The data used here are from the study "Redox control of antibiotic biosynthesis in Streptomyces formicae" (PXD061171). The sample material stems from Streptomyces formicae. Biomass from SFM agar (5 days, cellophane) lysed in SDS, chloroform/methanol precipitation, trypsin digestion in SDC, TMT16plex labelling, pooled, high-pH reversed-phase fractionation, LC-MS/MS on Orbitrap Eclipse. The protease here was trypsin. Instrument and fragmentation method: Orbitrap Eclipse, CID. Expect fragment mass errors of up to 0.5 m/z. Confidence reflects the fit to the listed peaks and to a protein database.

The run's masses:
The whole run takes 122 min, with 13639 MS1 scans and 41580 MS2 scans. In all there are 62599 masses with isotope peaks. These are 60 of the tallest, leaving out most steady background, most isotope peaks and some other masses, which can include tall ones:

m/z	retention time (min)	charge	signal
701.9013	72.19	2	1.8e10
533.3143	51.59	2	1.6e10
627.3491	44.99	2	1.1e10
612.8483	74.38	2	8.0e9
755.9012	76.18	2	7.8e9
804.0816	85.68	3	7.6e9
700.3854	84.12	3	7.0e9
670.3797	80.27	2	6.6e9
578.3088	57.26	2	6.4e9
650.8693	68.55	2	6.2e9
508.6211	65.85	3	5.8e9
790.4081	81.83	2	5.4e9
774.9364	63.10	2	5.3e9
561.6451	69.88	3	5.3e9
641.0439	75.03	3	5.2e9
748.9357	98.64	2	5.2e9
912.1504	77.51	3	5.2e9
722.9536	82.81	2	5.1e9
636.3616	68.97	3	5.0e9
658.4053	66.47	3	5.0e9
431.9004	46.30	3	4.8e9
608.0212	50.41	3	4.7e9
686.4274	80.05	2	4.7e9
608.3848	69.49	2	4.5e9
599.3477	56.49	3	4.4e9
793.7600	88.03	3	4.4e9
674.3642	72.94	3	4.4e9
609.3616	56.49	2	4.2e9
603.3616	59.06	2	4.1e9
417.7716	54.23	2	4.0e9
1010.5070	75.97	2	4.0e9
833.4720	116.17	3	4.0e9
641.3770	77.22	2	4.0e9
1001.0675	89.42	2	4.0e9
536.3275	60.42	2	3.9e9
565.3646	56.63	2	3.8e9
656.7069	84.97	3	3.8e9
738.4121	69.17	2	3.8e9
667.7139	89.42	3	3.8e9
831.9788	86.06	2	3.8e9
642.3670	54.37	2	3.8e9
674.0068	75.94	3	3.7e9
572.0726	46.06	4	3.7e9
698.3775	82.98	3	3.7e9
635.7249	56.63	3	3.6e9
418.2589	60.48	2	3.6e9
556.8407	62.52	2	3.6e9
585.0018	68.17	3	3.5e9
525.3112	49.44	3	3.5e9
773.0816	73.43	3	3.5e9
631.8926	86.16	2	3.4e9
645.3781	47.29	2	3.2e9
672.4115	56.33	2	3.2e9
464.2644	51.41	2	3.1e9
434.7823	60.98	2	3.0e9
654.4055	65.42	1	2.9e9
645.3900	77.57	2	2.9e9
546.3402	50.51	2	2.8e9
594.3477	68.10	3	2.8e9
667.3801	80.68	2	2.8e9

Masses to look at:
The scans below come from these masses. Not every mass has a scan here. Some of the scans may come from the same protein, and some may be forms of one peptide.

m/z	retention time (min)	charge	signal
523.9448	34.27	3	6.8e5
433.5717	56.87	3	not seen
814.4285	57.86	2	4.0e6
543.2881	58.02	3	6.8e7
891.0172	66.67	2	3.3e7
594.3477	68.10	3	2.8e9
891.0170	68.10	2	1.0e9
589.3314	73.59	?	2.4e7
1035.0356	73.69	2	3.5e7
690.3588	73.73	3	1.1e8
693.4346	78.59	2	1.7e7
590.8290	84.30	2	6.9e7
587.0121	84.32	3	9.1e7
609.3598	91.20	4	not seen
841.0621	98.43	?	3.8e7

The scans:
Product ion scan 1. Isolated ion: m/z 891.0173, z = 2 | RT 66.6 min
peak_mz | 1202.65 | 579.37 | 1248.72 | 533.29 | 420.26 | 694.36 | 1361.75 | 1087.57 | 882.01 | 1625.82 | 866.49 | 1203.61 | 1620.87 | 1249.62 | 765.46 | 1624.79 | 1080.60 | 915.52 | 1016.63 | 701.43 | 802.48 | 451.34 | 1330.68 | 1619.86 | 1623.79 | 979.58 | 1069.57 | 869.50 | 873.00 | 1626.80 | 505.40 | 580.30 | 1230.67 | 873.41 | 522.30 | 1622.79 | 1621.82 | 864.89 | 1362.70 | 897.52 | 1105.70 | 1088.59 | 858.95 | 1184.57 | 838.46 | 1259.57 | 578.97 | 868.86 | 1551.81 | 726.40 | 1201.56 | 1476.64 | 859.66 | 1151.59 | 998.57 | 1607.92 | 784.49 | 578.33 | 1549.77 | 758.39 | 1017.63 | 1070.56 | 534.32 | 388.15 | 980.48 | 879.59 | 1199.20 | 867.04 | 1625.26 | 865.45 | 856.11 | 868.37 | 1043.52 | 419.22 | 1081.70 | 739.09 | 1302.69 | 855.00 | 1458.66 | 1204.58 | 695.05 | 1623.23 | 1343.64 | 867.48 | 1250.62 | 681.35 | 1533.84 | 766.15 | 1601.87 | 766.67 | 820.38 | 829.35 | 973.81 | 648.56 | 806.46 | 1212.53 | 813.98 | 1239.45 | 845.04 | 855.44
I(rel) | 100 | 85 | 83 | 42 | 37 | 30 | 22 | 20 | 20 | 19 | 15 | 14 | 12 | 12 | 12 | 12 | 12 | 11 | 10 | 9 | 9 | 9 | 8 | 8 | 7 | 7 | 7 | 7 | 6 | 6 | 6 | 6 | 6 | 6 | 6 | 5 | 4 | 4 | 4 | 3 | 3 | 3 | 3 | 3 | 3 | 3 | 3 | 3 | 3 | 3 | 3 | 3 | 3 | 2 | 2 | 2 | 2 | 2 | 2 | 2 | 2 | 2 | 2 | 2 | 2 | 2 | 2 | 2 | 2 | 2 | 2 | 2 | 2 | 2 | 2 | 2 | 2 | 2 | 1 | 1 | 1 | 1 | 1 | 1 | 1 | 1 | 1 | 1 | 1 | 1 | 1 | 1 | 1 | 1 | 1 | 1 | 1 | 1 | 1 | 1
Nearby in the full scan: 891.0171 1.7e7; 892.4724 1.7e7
Proposed peptide: [TMTpro]-DIPATLTADGAK[TMTpro]
Posterior probability: 99%
Other possibilities: none in contention
Peak assignments: 420.26 b1; 451.34 y1; 522.30 y2; 533.29 b2; 534.32 b2 isotope; 579.37 y3; 580.30 y3 isotope; 694.36 y4; 701.43 b4; 765.46 y5; 802.48 b5; 866.49 y6; 882.01 precursor-H2O++; 897.52 b6-H2O; 915.52 b6; 979.58 y7; 980.48 y7 isotope; 998.57 b7-H2O; 1016.63 b7; 1017.63 b7 isotope; 1069.57 b8-H2O; 1070.56 b8-H2O isotope; 1080.60 y8; 1081.70 y8 isotope; 1087.57 b8; 1088.59 b8 isotope; 1151.59 y9; 1184.57 b9-H2O; 1202.65 b9; 1203.61 b9 isotope; 1230.67 y10-H2O; 1248.72 y10; 1249.62 y10 isotope; 1259.57 b10; 1330.68 b11; 1361.75 y11; 1362.70 y11 isotope

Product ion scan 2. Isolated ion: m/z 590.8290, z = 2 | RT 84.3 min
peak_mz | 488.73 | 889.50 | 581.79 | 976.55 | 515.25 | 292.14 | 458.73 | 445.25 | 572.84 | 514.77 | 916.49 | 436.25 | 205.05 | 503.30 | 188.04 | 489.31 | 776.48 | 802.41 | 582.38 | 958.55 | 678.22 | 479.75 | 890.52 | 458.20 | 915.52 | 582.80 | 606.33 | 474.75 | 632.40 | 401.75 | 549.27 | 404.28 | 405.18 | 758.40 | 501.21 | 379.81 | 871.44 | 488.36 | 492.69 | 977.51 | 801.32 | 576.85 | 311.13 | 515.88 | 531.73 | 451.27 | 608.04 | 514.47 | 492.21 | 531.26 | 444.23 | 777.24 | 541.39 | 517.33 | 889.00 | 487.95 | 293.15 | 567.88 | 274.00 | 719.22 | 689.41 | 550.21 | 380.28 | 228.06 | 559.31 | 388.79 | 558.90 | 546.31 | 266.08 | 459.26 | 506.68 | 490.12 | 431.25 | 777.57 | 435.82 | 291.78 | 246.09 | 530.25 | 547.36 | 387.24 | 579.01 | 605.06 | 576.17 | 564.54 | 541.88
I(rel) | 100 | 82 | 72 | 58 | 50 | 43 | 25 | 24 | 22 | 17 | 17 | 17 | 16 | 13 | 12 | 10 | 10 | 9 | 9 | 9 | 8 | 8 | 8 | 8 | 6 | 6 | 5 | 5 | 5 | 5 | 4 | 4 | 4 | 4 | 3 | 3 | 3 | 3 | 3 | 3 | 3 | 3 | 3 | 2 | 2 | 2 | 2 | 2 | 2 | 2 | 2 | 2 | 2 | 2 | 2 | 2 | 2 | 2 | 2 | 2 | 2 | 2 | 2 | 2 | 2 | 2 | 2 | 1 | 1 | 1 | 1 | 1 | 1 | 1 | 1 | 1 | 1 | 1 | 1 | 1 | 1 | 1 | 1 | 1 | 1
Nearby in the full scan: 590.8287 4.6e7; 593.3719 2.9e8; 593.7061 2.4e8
Proposed peptide: [TMTpro]-VVEGSLSW
Posterior probability: 99%
Other possibilities: none in contention
Peak assignments: 188.04 y1-NH3; 205.05 y1; 292.14 y2; 404.28 b1; 405.18 y3; 503.30 b2; 549.27 y5; 550.21 y5 isotope; 581.79 precursor-H2O++; 632.40 b3; 678.22 y6; 758.40 b5-H2O; 776.48 b5; 871.44 b6-H2O; 889.50 b6; 890.52 b6 isotope; 958.55 b7-H2O; 976.55 b7; 977.51 b7 isotope

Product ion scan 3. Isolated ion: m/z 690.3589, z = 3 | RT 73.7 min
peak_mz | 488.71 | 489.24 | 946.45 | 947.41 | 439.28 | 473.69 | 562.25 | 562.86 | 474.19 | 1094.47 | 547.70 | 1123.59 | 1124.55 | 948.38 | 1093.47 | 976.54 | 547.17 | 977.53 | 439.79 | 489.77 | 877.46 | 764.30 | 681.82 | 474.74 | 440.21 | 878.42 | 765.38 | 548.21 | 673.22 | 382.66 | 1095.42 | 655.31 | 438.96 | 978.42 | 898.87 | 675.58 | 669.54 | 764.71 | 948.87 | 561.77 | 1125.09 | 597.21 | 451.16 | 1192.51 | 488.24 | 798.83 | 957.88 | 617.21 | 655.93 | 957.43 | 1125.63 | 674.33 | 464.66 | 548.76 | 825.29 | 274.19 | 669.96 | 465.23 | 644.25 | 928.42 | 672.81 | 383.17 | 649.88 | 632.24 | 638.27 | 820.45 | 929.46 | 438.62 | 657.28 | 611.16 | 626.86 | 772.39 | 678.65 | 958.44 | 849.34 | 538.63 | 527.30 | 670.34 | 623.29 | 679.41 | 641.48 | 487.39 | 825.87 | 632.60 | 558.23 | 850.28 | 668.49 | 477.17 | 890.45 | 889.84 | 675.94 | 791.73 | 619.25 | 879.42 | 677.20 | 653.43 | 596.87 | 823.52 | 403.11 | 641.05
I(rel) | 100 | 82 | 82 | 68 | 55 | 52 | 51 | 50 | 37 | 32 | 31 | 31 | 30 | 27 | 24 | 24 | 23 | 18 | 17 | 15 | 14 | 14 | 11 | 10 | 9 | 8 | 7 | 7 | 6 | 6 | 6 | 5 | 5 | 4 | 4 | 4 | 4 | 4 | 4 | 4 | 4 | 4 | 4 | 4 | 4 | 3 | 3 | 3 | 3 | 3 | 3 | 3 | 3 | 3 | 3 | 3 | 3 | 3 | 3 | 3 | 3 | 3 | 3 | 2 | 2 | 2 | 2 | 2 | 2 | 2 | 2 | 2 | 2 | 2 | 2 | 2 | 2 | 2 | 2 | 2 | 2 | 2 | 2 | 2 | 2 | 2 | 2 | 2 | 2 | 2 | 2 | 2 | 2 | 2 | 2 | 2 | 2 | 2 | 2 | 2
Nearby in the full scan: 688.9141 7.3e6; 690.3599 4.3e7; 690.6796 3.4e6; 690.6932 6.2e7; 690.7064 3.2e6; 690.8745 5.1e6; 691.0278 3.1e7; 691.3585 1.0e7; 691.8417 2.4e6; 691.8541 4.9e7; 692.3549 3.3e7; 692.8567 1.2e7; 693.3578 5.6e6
Proposed peptide: [TMTpro]-SATAELVFPC[Carbamidomethyl]GGTAEVR
Posterior probability: 99%
Other possibilities: none in contention
Peak assignments: 274.19 y2; 439.28 b6++; 473.69 y9++; 474.19 y4; 488.71 b7++; 547.70 y10++; 558.23 y5-NH3; 562.25 b8++; 632.24 y6; 681.82 b10-H2O++; 764.30 b5; 849.34 y8; 877.46 b6; 878.42 b6 isotope; 946.45 y9; 976.54 b7; 977.53 b7 isotope; 1093.47 y10; 1123.59 b8; 1192.51 y11

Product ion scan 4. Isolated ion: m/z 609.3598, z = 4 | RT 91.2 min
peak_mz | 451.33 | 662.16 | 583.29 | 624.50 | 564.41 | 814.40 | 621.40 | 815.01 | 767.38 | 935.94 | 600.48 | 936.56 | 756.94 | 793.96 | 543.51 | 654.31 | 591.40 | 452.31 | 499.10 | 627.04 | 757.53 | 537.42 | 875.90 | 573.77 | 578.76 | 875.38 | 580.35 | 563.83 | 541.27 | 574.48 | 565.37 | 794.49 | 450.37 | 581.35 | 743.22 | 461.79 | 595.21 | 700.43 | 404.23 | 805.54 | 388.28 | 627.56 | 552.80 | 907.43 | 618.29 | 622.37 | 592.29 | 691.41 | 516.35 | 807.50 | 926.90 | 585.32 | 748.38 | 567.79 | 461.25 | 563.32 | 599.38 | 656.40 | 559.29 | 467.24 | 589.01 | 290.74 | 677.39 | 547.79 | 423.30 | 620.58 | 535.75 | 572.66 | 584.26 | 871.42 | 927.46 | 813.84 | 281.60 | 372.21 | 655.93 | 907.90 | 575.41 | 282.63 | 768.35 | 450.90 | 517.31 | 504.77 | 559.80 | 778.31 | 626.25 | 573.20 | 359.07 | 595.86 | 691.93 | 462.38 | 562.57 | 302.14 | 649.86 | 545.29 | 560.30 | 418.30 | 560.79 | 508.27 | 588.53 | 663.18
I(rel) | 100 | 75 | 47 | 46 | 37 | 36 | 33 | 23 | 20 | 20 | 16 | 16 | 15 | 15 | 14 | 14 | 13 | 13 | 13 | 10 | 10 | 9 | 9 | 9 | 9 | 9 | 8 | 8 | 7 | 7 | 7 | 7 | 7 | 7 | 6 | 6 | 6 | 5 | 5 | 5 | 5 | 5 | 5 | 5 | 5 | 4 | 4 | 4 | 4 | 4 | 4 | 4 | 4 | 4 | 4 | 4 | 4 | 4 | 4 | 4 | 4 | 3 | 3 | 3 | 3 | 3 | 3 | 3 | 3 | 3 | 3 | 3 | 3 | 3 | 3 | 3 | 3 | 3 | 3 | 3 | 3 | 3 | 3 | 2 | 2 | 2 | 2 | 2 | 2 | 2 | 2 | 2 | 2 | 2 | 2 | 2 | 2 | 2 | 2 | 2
Proposed peptide: [TMTpro]-FELK[TMTpro]N[Deamidated]GTLDWGLK[TMTpro]
Posterior probability: 90%
Other possibilities: none in contention
Peak assignments: 451.33 y1; 564.41 y2; 565.37 y2 isotope; 621.40 y3; 622.37 y3 isotope; 662.16 y12+++; 756.94 b8++; 807.50 y4; 814.40 b9++; 935.94 b11++

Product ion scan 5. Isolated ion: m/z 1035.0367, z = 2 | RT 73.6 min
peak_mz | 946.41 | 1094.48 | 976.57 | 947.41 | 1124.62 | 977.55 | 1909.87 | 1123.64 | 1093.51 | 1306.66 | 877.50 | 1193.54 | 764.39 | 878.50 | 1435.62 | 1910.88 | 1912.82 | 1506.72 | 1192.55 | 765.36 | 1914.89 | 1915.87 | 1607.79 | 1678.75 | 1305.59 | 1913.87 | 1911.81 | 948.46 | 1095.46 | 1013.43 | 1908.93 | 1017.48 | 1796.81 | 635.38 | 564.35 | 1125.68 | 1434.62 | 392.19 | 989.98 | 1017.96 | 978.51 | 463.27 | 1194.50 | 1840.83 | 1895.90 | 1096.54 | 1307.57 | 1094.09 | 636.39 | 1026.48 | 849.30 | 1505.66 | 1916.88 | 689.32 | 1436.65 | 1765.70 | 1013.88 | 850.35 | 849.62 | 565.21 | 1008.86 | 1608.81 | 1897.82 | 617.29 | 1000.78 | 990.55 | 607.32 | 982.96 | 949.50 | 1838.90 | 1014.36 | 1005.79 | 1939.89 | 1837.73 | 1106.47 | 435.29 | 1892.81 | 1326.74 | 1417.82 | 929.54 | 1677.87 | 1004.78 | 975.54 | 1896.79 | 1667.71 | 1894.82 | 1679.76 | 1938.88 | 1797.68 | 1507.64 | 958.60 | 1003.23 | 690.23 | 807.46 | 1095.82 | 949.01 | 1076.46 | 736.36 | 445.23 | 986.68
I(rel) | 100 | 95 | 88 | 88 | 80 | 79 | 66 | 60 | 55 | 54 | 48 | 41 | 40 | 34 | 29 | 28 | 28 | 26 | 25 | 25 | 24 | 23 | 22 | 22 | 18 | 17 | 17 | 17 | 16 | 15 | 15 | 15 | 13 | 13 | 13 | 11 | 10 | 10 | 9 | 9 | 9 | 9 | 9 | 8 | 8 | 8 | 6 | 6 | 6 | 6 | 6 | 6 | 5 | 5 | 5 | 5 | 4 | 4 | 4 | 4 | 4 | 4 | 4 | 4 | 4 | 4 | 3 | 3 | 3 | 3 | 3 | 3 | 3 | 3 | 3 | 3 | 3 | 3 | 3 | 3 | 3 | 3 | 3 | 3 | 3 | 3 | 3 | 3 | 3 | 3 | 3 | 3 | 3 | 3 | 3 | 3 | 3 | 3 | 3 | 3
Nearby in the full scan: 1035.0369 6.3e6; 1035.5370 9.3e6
The same neutral mass as scan 3, in a different charge state and at about the same time. Shared peaks include scan 3's b5, b6, b7, b8, y8, y9, y10 and y11.
Proposed peptide: [TMTpro]-SATAELVFPC[Carbamidomethyl]GGTAEVR
Posterior probability: 99%
Other possibilities: none in contention
Peak assignments: 392.19 b1; 435.29 a2; 445.23 b2-H2O; 463.27 b2; 564.35 b3; 565.21 b3 isotope; 607.32 a4; 617.29 b4-H2O; 635.38 b4; 636.39 b4 isotope; 689.32 y7; 690.23 y7 isotope; 736.36 a5; 764.39 b5; 765.36 b5 isotope; 849.30 y8; 877.50 b6; 878.50 b6 isotope; 946.41 y9; 958.60 b7-H2O; 976.57 b7; 1076.46 y10-NH3; 1093.51 y10; 1123.64 b8; 1192.55 y11; 1305.59 y12; 1434.62 y13; 1505.66 y14; 1677.87 y16; 1894.82 b16

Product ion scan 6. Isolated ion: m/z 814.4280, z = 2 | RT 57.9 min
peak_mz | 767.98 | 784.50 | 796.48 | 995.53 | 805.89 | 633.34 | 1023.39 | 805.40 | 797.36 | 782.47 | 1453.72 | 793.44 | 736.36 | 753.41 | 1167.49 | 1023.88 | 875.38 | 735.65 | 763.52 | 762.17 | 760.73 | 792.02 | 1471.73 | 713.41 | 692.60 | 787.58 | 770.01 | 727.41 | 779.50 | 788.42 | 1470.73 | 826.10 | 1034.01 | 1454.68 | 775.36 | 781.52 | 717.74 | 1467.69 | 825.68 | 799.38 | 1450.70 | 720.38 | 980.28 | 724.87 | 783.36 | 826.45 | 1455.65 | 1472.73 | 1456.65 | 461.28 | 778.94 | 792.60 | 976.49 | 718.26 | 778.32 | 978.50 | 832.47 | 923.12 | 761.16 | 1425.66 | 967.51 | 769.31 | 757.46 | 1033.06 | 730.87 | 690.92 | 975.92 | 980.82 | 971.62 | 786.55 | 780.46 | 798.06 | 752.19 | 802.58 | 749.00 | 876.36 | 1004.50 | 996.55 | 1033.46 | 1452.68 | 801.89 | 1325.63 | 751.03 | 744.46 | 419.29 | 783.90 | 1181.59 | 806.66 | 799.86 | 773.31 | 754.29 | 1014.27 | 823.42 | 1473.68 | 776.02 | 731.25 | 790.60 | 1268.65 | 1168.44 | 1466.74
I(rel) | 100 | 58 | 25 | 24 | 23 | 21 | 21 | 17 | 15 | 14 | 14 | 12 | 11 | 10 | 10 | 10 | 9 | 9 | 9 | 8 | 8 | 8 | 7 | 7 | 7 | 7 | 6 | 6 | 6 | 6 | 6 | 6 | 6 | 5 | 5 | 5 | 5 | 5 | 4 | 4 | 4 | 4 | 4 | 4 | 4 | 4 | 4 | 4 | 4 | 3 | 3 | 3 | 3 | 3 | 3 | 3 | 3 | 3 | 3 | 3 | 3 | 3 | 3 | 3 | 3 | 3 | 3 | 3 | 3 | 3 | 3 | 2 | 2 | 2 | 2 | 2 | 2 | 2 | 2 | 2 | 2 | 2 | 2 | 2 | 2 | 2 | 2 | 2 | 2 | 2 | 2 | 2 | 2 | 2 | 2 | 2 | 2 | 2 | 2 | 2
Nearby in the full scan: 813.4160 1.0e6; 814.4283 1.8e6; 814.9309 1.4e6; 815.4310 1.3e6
Proposed peptide: [TMTpro]-RYELEWSGQR
Posterior probability: 99%
Other possibilities: none in contention
Peak assignments: 461.28 b1; 633.34 y5; 736.36 b3-NH3; 753.41 b3; 754.29 b3 isotope; 762.17 y6; 805.40 precursor-H2O++; 875.38 y7; 876.36 y7 isotope; 967.51 a5; 978.50 b5-NH3; 995.53 b5; 996.55 b5 isotope; 1004.50 y8; 1167.49 y9; 1168.44 y9 isotope; 1181.59 b6; 1268.65 b7; 1325.63 b8; 1453.72 b9; 1454.68 b9 isotope

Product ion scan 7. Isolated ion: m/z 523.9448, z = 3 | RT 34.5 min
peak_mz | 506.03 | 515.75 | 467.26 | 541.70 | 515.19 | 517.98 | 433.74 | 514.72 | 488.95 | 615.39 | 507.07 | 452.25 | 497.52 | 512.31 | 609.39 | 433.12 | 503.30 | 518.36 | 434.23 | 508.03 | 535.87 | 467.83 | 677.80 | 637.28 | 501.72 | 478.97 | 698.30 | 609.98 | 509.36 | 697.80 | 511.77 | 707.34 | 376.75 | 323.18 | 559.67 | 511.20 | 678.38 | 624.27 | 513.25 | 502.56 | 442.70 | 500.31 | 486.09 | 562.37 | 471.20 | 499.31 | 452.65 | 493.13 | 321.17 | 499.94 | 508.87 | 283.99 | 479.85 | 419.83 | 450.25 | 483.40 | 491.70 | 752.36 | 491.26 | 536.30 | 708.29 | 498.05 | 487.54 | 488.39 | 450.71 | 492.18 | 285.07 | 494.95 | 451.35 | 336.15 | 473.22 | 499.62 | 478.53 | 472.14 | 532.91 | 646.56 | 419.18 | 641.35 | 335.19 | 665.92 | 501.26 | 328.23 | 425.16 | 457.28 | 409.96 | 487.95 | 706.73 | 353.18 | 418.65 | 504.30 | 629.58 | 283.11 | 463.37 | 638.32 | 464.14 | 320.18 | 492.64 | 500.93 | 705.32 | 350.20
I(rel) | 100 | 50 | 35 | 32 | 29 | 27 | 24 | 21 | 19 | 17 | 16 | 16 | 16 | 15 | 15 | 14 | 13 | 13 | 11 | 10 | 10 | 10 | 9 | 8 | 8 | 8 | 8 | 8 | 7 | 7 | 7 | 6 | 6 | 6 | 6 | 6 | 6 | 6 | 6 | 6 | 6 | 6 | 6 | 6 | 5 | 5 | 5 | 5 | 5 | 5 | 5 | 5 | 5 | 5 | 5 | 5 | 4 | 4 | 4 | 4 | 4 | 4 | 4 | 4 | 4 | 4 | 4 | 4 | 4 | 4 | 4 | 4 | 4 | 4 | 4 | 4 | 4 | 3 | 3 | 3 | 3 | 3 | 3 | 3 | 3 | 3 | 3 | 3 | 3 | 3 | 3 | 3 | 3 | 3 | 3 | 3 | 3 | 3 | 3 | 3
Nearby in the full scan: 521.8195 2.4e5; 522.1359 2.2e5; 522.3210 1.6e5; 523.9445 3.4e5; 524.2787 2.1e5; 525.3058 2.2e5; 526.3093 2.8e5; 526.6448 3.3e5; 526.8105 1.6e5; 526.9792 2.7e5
Proposed peptide: not identified

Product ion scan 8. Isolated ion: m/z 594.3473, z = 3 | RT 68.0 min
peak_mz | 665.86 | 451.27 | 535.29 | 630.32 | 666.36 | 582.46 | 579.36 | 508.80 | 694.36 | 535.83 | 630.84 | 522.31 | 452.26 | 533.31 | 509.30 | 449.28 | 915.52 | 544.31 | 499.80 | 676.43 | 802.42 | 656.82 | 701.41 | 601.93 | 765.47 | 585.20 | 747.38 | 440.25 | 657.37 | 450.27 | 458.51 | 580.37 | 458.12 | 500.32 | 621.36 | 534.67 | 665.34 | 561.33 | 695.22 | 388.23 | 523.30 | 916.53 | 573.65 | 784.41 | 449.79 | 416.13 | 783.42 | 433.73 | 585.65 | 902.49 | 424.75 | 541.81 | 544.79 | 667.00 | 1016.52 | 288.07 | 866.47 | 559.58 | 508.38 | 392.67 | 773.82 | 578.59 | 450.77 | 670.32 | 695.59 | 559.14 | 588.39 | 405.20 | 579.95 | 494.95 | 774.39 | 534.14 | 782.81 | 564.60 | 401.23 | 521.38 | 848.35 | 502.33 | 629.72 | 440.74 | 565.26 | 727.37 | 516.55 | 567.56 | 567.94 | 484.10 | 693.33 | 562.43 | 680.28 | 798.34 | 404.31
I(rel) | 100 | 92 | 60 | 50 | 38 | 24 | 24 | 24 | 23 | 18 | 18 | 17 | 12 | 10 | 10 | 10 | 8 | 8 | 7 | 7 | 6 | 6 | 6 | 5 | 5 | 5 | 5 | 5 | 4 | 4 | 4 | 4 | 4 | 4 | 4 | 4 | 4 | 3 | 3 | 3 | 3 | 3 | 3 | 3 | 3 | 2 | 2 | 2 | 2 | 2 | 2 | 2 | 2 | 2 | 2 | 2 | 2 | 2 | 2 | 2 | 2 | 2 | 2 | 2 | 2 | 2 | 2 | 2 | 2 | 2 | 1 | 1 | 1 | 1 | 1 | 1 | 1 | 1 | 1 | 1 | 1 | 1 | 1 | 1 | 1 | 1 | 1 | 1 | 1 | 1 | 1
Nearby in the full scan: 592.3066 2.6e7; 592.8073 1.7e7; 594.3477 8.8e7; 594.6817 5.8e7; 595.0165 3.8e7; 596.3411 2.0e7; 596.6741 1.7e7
Same neutral mass as scan 1, in a different charge state. The peaks in common include scan 1's b6, b7, y1, y2, y3, y4, y5 and y6.
Proposed peptide: [TMTpro]-DIPATLTADGAK[TMTpro]
Posterior probability: 99%
Other possibilities: none in contention
Peak assignments: 433.73 y6++; 449.28 b6-H2O++; 451.27 y1; 452.26 y1 isotope; 508.80 b7++; 522.31 y2; 523.30 y2 isotope; 533.31 b2; 534.14 b2 isotope; 535.29 b8-H2O++; 544.31 b8++; 561.33 y3-H2O; 562.43 y3-H2O isotope; 579.36 y3; 601.93 b9++; 630.32 b3 or b10++; 665.86 b11++; 676.43 y4-H2O; 694.36 y4; 695.22 y4 isotope; 701.41 b4; 747.38 y5-H2O; 765.47 y5; 784.41 b5-H2O; 802.42 b5; 866.47 y6; 915.52 b6; 916.53 b6 isotope; 1016.52 b7

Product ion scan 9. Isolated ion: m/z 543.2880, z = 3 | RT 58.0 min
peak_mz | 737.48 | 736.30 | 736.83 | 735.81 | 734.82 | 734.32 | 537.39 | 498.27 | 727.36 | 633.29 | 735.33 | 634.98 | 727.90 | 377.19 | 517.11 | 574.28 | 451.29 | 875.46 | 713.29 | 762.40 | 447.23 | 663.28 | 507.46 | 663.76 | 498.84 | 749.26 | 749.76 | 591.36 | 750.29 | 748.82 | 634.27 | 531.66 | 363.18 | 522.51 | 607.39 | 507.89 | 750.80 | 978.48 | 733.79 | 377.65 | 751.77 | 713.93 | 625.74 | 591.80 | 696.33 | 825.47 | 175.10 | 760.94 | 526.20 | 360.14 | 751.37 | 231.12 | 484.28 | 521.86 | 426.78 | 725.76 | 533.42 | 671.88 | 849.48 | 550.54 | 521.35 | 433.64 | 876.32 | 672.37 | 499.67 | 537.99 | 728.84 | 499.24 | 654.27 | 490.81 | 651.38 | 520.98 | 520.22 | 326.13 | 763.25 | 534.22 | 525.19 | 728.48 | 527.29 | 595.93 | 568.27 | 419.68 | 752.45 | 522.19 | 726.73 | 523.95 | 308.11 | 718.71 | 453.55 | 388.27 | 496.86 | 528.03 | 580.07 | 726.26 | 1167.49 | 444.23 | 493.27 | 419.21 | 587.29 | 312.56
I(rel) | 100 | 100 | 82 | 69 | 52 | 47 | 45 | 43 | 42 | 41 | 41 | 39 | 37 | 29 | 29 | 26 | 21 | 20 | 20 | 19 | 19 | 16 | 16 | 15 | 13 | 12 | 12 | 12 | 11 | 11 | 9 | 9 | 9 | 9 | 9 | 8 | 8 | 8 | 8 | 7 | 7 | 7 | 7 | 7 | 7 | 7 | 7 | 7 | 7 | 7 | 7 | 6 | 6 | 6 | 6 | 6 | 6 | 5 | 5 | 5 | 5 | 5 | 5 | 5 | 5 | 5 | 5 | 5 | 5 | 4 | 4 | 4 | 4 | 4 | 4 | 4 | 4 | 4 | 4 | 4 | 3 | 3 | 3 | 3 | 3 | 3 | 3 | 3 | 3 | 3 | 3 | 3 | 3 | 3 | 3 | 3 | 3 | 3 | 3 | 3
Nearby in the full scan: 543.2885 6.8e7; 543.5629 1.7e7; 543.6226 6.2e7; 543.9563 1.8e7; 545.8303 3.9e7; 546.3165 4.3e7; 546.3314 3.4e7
Same neutral mass as scan 6, at another charge and at about the same time. Recurring here: that scan's y5, y6, y7 and y9.
Proposed peptide: [TMTpro]-RYELEWSGQR
Posterior probability: 99%
Other possibilities: none in contention
Peak assignments: 175.10 y1; 360.14 y3; 377.19 b3++; 447.23 y4; 498.27 b5++; 537.39 precursor-H2O+++; 591.36 b6++; 607.39 b2-NH3; 633.29 y5; 634.27 y5 isotope; 634.98 b7++; 663.28 b8++; 727.36 b9++; 762.40 y6; 763.25 y6 isotope; 875.46 y7; 876.32 y7 isotope; 1167.49 y9

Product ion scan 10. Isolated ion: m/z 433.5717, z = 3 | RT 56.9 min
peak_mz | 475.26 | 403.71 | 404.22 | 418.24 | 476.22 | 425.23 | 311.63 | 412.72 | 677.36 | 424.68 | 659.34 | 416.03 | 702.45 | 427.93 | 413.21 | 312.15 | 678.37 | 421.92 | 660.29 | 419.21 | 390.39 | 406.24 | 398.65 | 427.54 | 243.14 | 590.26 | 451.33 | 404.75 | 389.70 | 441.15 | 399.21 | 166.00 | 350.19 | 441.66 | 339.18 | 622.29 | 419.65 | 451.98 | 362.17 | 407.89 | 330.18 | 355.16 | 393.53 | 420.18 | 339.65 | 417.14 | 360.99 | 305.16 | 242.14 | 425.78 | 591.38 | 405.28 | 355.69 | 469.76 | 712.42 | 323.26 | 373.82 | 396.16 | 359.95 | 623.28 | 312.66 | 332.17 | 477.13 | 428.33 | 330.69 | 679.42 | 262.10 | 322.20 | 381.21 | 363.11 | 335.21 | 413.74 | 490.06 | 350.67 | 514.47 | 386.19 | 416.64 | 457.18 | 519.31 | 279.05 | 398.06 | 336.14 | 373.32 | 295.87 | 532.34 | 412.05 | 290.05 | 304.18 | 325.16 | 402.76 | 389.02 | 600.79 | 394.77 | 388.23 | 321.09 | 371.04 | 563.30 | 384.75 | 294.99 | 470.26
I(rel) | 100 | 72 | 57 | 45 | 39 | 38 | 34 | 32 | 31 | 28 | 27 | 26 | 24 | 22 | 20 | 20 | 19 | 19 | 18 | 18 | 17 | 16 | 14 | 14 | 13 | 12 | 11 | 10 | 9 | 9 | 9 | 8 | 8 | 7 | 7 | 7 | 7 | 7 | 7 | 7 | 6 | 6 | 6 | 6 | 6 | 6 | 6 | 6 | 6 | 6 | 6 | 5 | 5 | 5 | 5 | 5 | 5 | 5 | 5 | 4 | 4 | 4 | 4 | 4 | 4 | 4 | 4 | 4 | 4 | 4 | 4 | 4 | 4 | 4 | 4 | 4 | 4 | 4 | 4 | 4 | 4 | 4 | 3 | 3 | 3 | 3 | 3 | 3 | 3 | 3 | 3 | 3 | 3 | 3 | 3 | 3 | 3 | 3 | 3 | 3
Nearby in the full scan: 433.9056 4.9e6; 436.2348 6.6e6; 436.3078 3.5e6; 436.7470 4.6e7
Proposed peptide: [TMTpro]-VDASFGGSVR
Posterior probability: 99%
Other possibilities: none in contention
Peak assignments: 311.63 y6++; 403.71 b5-H2O++; 404.22 b1; 412.72 b5++; 418.24 y4; 427.93 precursor-H2O+++; 441.15 b6++; 475.26 y5; 476.22 y5 isotope; 519.31 b2; 590.26 b3; 591.38 b3 isotope; 622.29 y6; 659.34 b4-H2O; 677.36 b4

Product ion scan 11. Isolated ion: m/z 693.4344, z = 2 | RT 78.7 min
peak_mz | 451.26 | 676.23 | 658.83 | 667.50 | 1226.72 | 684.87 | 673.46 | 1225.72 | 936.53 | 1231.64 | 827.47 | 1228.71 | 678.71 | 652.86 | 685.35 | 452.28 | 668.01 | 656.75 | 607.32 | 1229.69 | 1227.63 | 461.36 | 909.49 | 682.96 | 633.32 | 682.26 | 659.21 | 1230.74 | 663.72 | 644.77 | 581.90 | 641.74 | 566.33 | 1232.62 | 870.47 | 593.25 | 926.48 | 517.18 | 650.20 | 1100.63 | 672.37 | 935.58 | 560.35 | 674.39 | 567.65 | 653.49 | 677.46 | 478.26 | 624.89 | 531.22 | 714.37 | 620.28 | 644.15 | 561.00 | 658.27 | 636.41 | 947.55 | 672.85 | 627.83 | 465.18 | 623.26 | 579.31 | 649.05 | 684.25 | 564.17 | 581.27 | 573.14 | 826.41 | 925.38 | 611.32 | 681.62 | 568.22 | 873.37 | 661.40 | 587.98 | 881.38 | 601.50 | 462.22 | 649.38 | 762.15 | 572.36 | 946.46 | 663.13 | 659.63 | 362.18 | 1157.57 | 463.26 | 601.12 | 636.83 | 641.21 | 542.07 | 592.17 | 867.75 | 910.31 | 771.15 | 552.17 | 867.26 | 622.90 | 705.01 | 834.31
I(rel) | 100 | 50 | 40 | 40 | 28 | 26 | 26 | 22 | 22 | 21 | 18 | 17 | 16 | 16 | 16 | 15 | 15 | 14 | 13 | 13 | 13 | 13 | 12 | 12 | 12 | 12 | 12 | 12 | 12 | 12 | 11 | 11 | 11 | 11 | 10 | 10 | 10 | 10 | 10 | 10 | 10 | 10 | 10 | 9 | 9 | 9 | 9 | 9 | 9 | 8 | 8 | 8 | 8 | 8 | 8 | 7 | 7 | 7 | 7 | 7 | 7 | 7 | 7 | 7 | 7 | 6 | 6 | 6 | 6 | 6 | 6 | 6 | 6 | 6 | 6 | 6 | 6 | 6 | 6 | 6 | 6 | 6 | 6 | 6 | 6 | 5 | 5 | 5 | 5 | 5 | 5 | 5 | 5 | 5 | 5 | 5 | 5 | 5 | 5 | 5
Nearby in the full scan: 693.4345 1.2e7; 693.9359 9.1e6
Proposed peptide: [TMTpro]-GVVLFDK[TMTpro]
Posterior probability: 98%
Other possibilities: none in contention
Peak assignments: 362.18 b1; 451.26 y1; 452.28 y1 isotope; 461.36 b2; 560.35 b3; 566.33 y2; 673.46 b4; 674.39 b4 isotope; 826.41 y4; 935.58 b6

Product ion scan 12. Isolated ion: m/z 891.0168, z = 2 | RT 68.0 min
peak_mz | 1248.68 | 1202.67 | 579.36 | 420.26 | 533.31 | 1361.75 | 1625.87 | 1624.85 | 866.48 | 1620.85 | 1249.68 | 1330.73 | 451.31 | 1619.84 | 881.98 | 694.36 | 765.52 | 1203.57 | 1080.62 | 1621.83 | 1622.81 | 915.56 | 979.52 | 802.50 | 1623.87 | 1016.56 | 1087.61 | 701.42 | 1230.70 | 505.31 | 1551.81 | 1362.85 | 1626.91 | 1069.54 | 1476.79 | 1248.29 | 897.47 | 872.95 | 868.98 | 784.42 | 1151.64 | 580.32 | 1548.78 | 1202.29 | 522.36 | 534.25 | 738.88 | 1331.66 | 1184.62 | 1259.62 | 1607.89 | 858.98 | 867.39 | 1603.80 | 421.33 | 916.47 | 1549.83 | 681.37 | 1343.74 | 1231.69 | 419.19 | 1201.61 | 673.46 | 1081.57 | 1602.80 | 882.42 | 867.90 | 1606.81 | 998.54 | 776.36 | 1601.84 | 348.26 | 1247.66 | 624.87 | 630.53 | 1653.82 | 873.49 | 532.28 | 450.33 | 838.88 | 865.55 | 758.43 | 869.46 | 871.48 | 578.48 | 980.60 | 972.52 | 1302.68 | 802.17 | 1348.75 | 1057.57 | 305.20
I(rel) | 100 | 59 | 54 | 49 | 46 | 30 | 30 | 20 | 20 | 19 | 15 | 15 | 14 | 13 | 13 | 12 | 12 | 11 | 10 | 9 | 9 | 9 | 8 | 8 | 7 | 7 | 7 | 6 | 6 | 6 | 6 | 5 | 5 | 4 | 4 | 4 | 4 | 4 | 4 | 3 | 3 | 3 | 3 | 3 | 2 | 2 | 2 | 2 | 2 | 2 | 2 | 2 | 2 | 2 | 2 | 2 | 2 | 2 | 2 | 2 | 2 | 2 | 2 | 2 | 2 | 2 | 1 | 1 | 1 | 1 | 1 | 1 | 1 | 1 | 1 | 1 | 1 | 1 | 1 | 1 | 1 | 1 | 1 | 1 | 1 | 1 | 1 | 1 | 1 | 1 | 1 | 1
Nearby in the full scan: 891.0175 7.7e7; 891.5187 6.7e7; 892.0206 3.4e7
The same precursor as scan 1. The peaks in common include scan 1's y4, y5, y6, y7, y8, y9, y10 and y11.
Proposed peptide: [TMTpro]-DIPATLTADGAK[TMTpro]
Posterior probability: 99%
Other possibilities: none in contention
Peak assignments: 420.26 b1; 421.33 b1 isotope; 451.31 y1; 522.36 y2; 533.31 b2; 534.25 b2 isotope; 579.36 y3; 580.32 y3 isotope; 694.36 y4; 701.42 b4; 765.52 y5; 784.42 b5-H2O; 802.50 b5; 866.48 y6; 867.39 y6 isotope; 881.98 precursor-H2O++; 897.47 b6-H2O; 915.56 b6; 916.47 b6 isotope; 979.52 y7; 980.60 y7 isotope; 1016.56 b7; 1069.54 b8-H2O; 1080.62 y8; 1081.57 y8 isotope; 1087.61 b8; 1151.64 y9; 1184.62 b9-H2O; 1202.67 b9; 1203.57 b9 isotope; 1230.70 y10-H2O; 1248.68 y10; 1249.68 y10 isotope; 1259.62 b10; 1330.73 b11; 1331.66 b11 isotope; 1361.75 y11; 1362.85 y11 isotope

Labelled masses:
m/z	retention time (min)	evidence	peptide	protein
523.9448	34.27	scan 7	no label	-
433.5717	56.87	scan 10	[TMTpro]-VDASFGGSVR	Htaa domain-containing protein (A0A291Q6Z4)
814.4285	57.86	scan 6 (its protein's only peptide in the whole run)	[TMTpro]-RYELEWSGQR	Uncharacterized protein (A0A291QH70) (rests on one peptide)
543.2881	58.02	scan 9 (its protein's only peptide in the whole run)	[TMTpro]-RYELEWSGQR	Uncharacterized protein (A0A291QH70) (rests on one peptide)
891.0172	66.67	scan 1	[TMTpro]-DIPATLTADGAK[TMTpro]	Htaa domain-containing protein (A0A291Q6Z4)
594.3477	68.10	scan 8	[TMTpro]-DIPATLTADGAK[TMTpro]	Htaa domain-containing protein (A0A291Q6Z4)
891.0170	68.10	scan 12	[TMTpro]-DIPATLTADGAK[TMTpro]	Htaa domain-containing protein (A0A291Q6Z4)
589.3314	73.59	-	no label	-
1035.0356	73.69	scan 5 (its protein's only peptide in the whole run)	[TMTpro]-SATAELVFPC[Carbamidomethyl]GGTAEVR	Oxidoreductase, N-terminal:Oxidoreductase, C-terminal (A0A291Q1X2) (rests on one peptide)
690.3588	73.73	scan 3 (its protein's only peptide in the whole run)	[TMTpro]-SATAELVFPC[Carbamidomethyl]GGTAEVR	Oxidoreductase, N-terminal:Oxidoreductase, C-terminal (A0A291Q1X2) (rests on one peptide)
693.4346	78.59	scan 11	[TMTpro]-GVVLFDK[TMTpro]	Htaa domain-containing protein (A0A291Q6Z4)
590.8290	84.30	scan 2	[TMTpro]-VVEGSLSW	Htaa domain-containing protein (A0A291Q6Z4)
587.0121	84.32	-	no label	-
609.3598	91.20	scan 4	[TMTpro]-FELK[TMTpro]N[Deamidated]GTLDWGLK[TMTpro]	Htaa domain-containing protein (A0A291Q6Z4)
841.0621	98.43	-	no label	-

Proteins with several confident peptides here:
- Scans 1, 2, 4, 8, 10, 11 and 12: 5 peptides of Htaa domain-containing protein (KY5_2268c, A0A291Q6Z4). These scans cover residues 42-54, 174-185, 265-272, 317-326 and 383-389 of its 508 residues.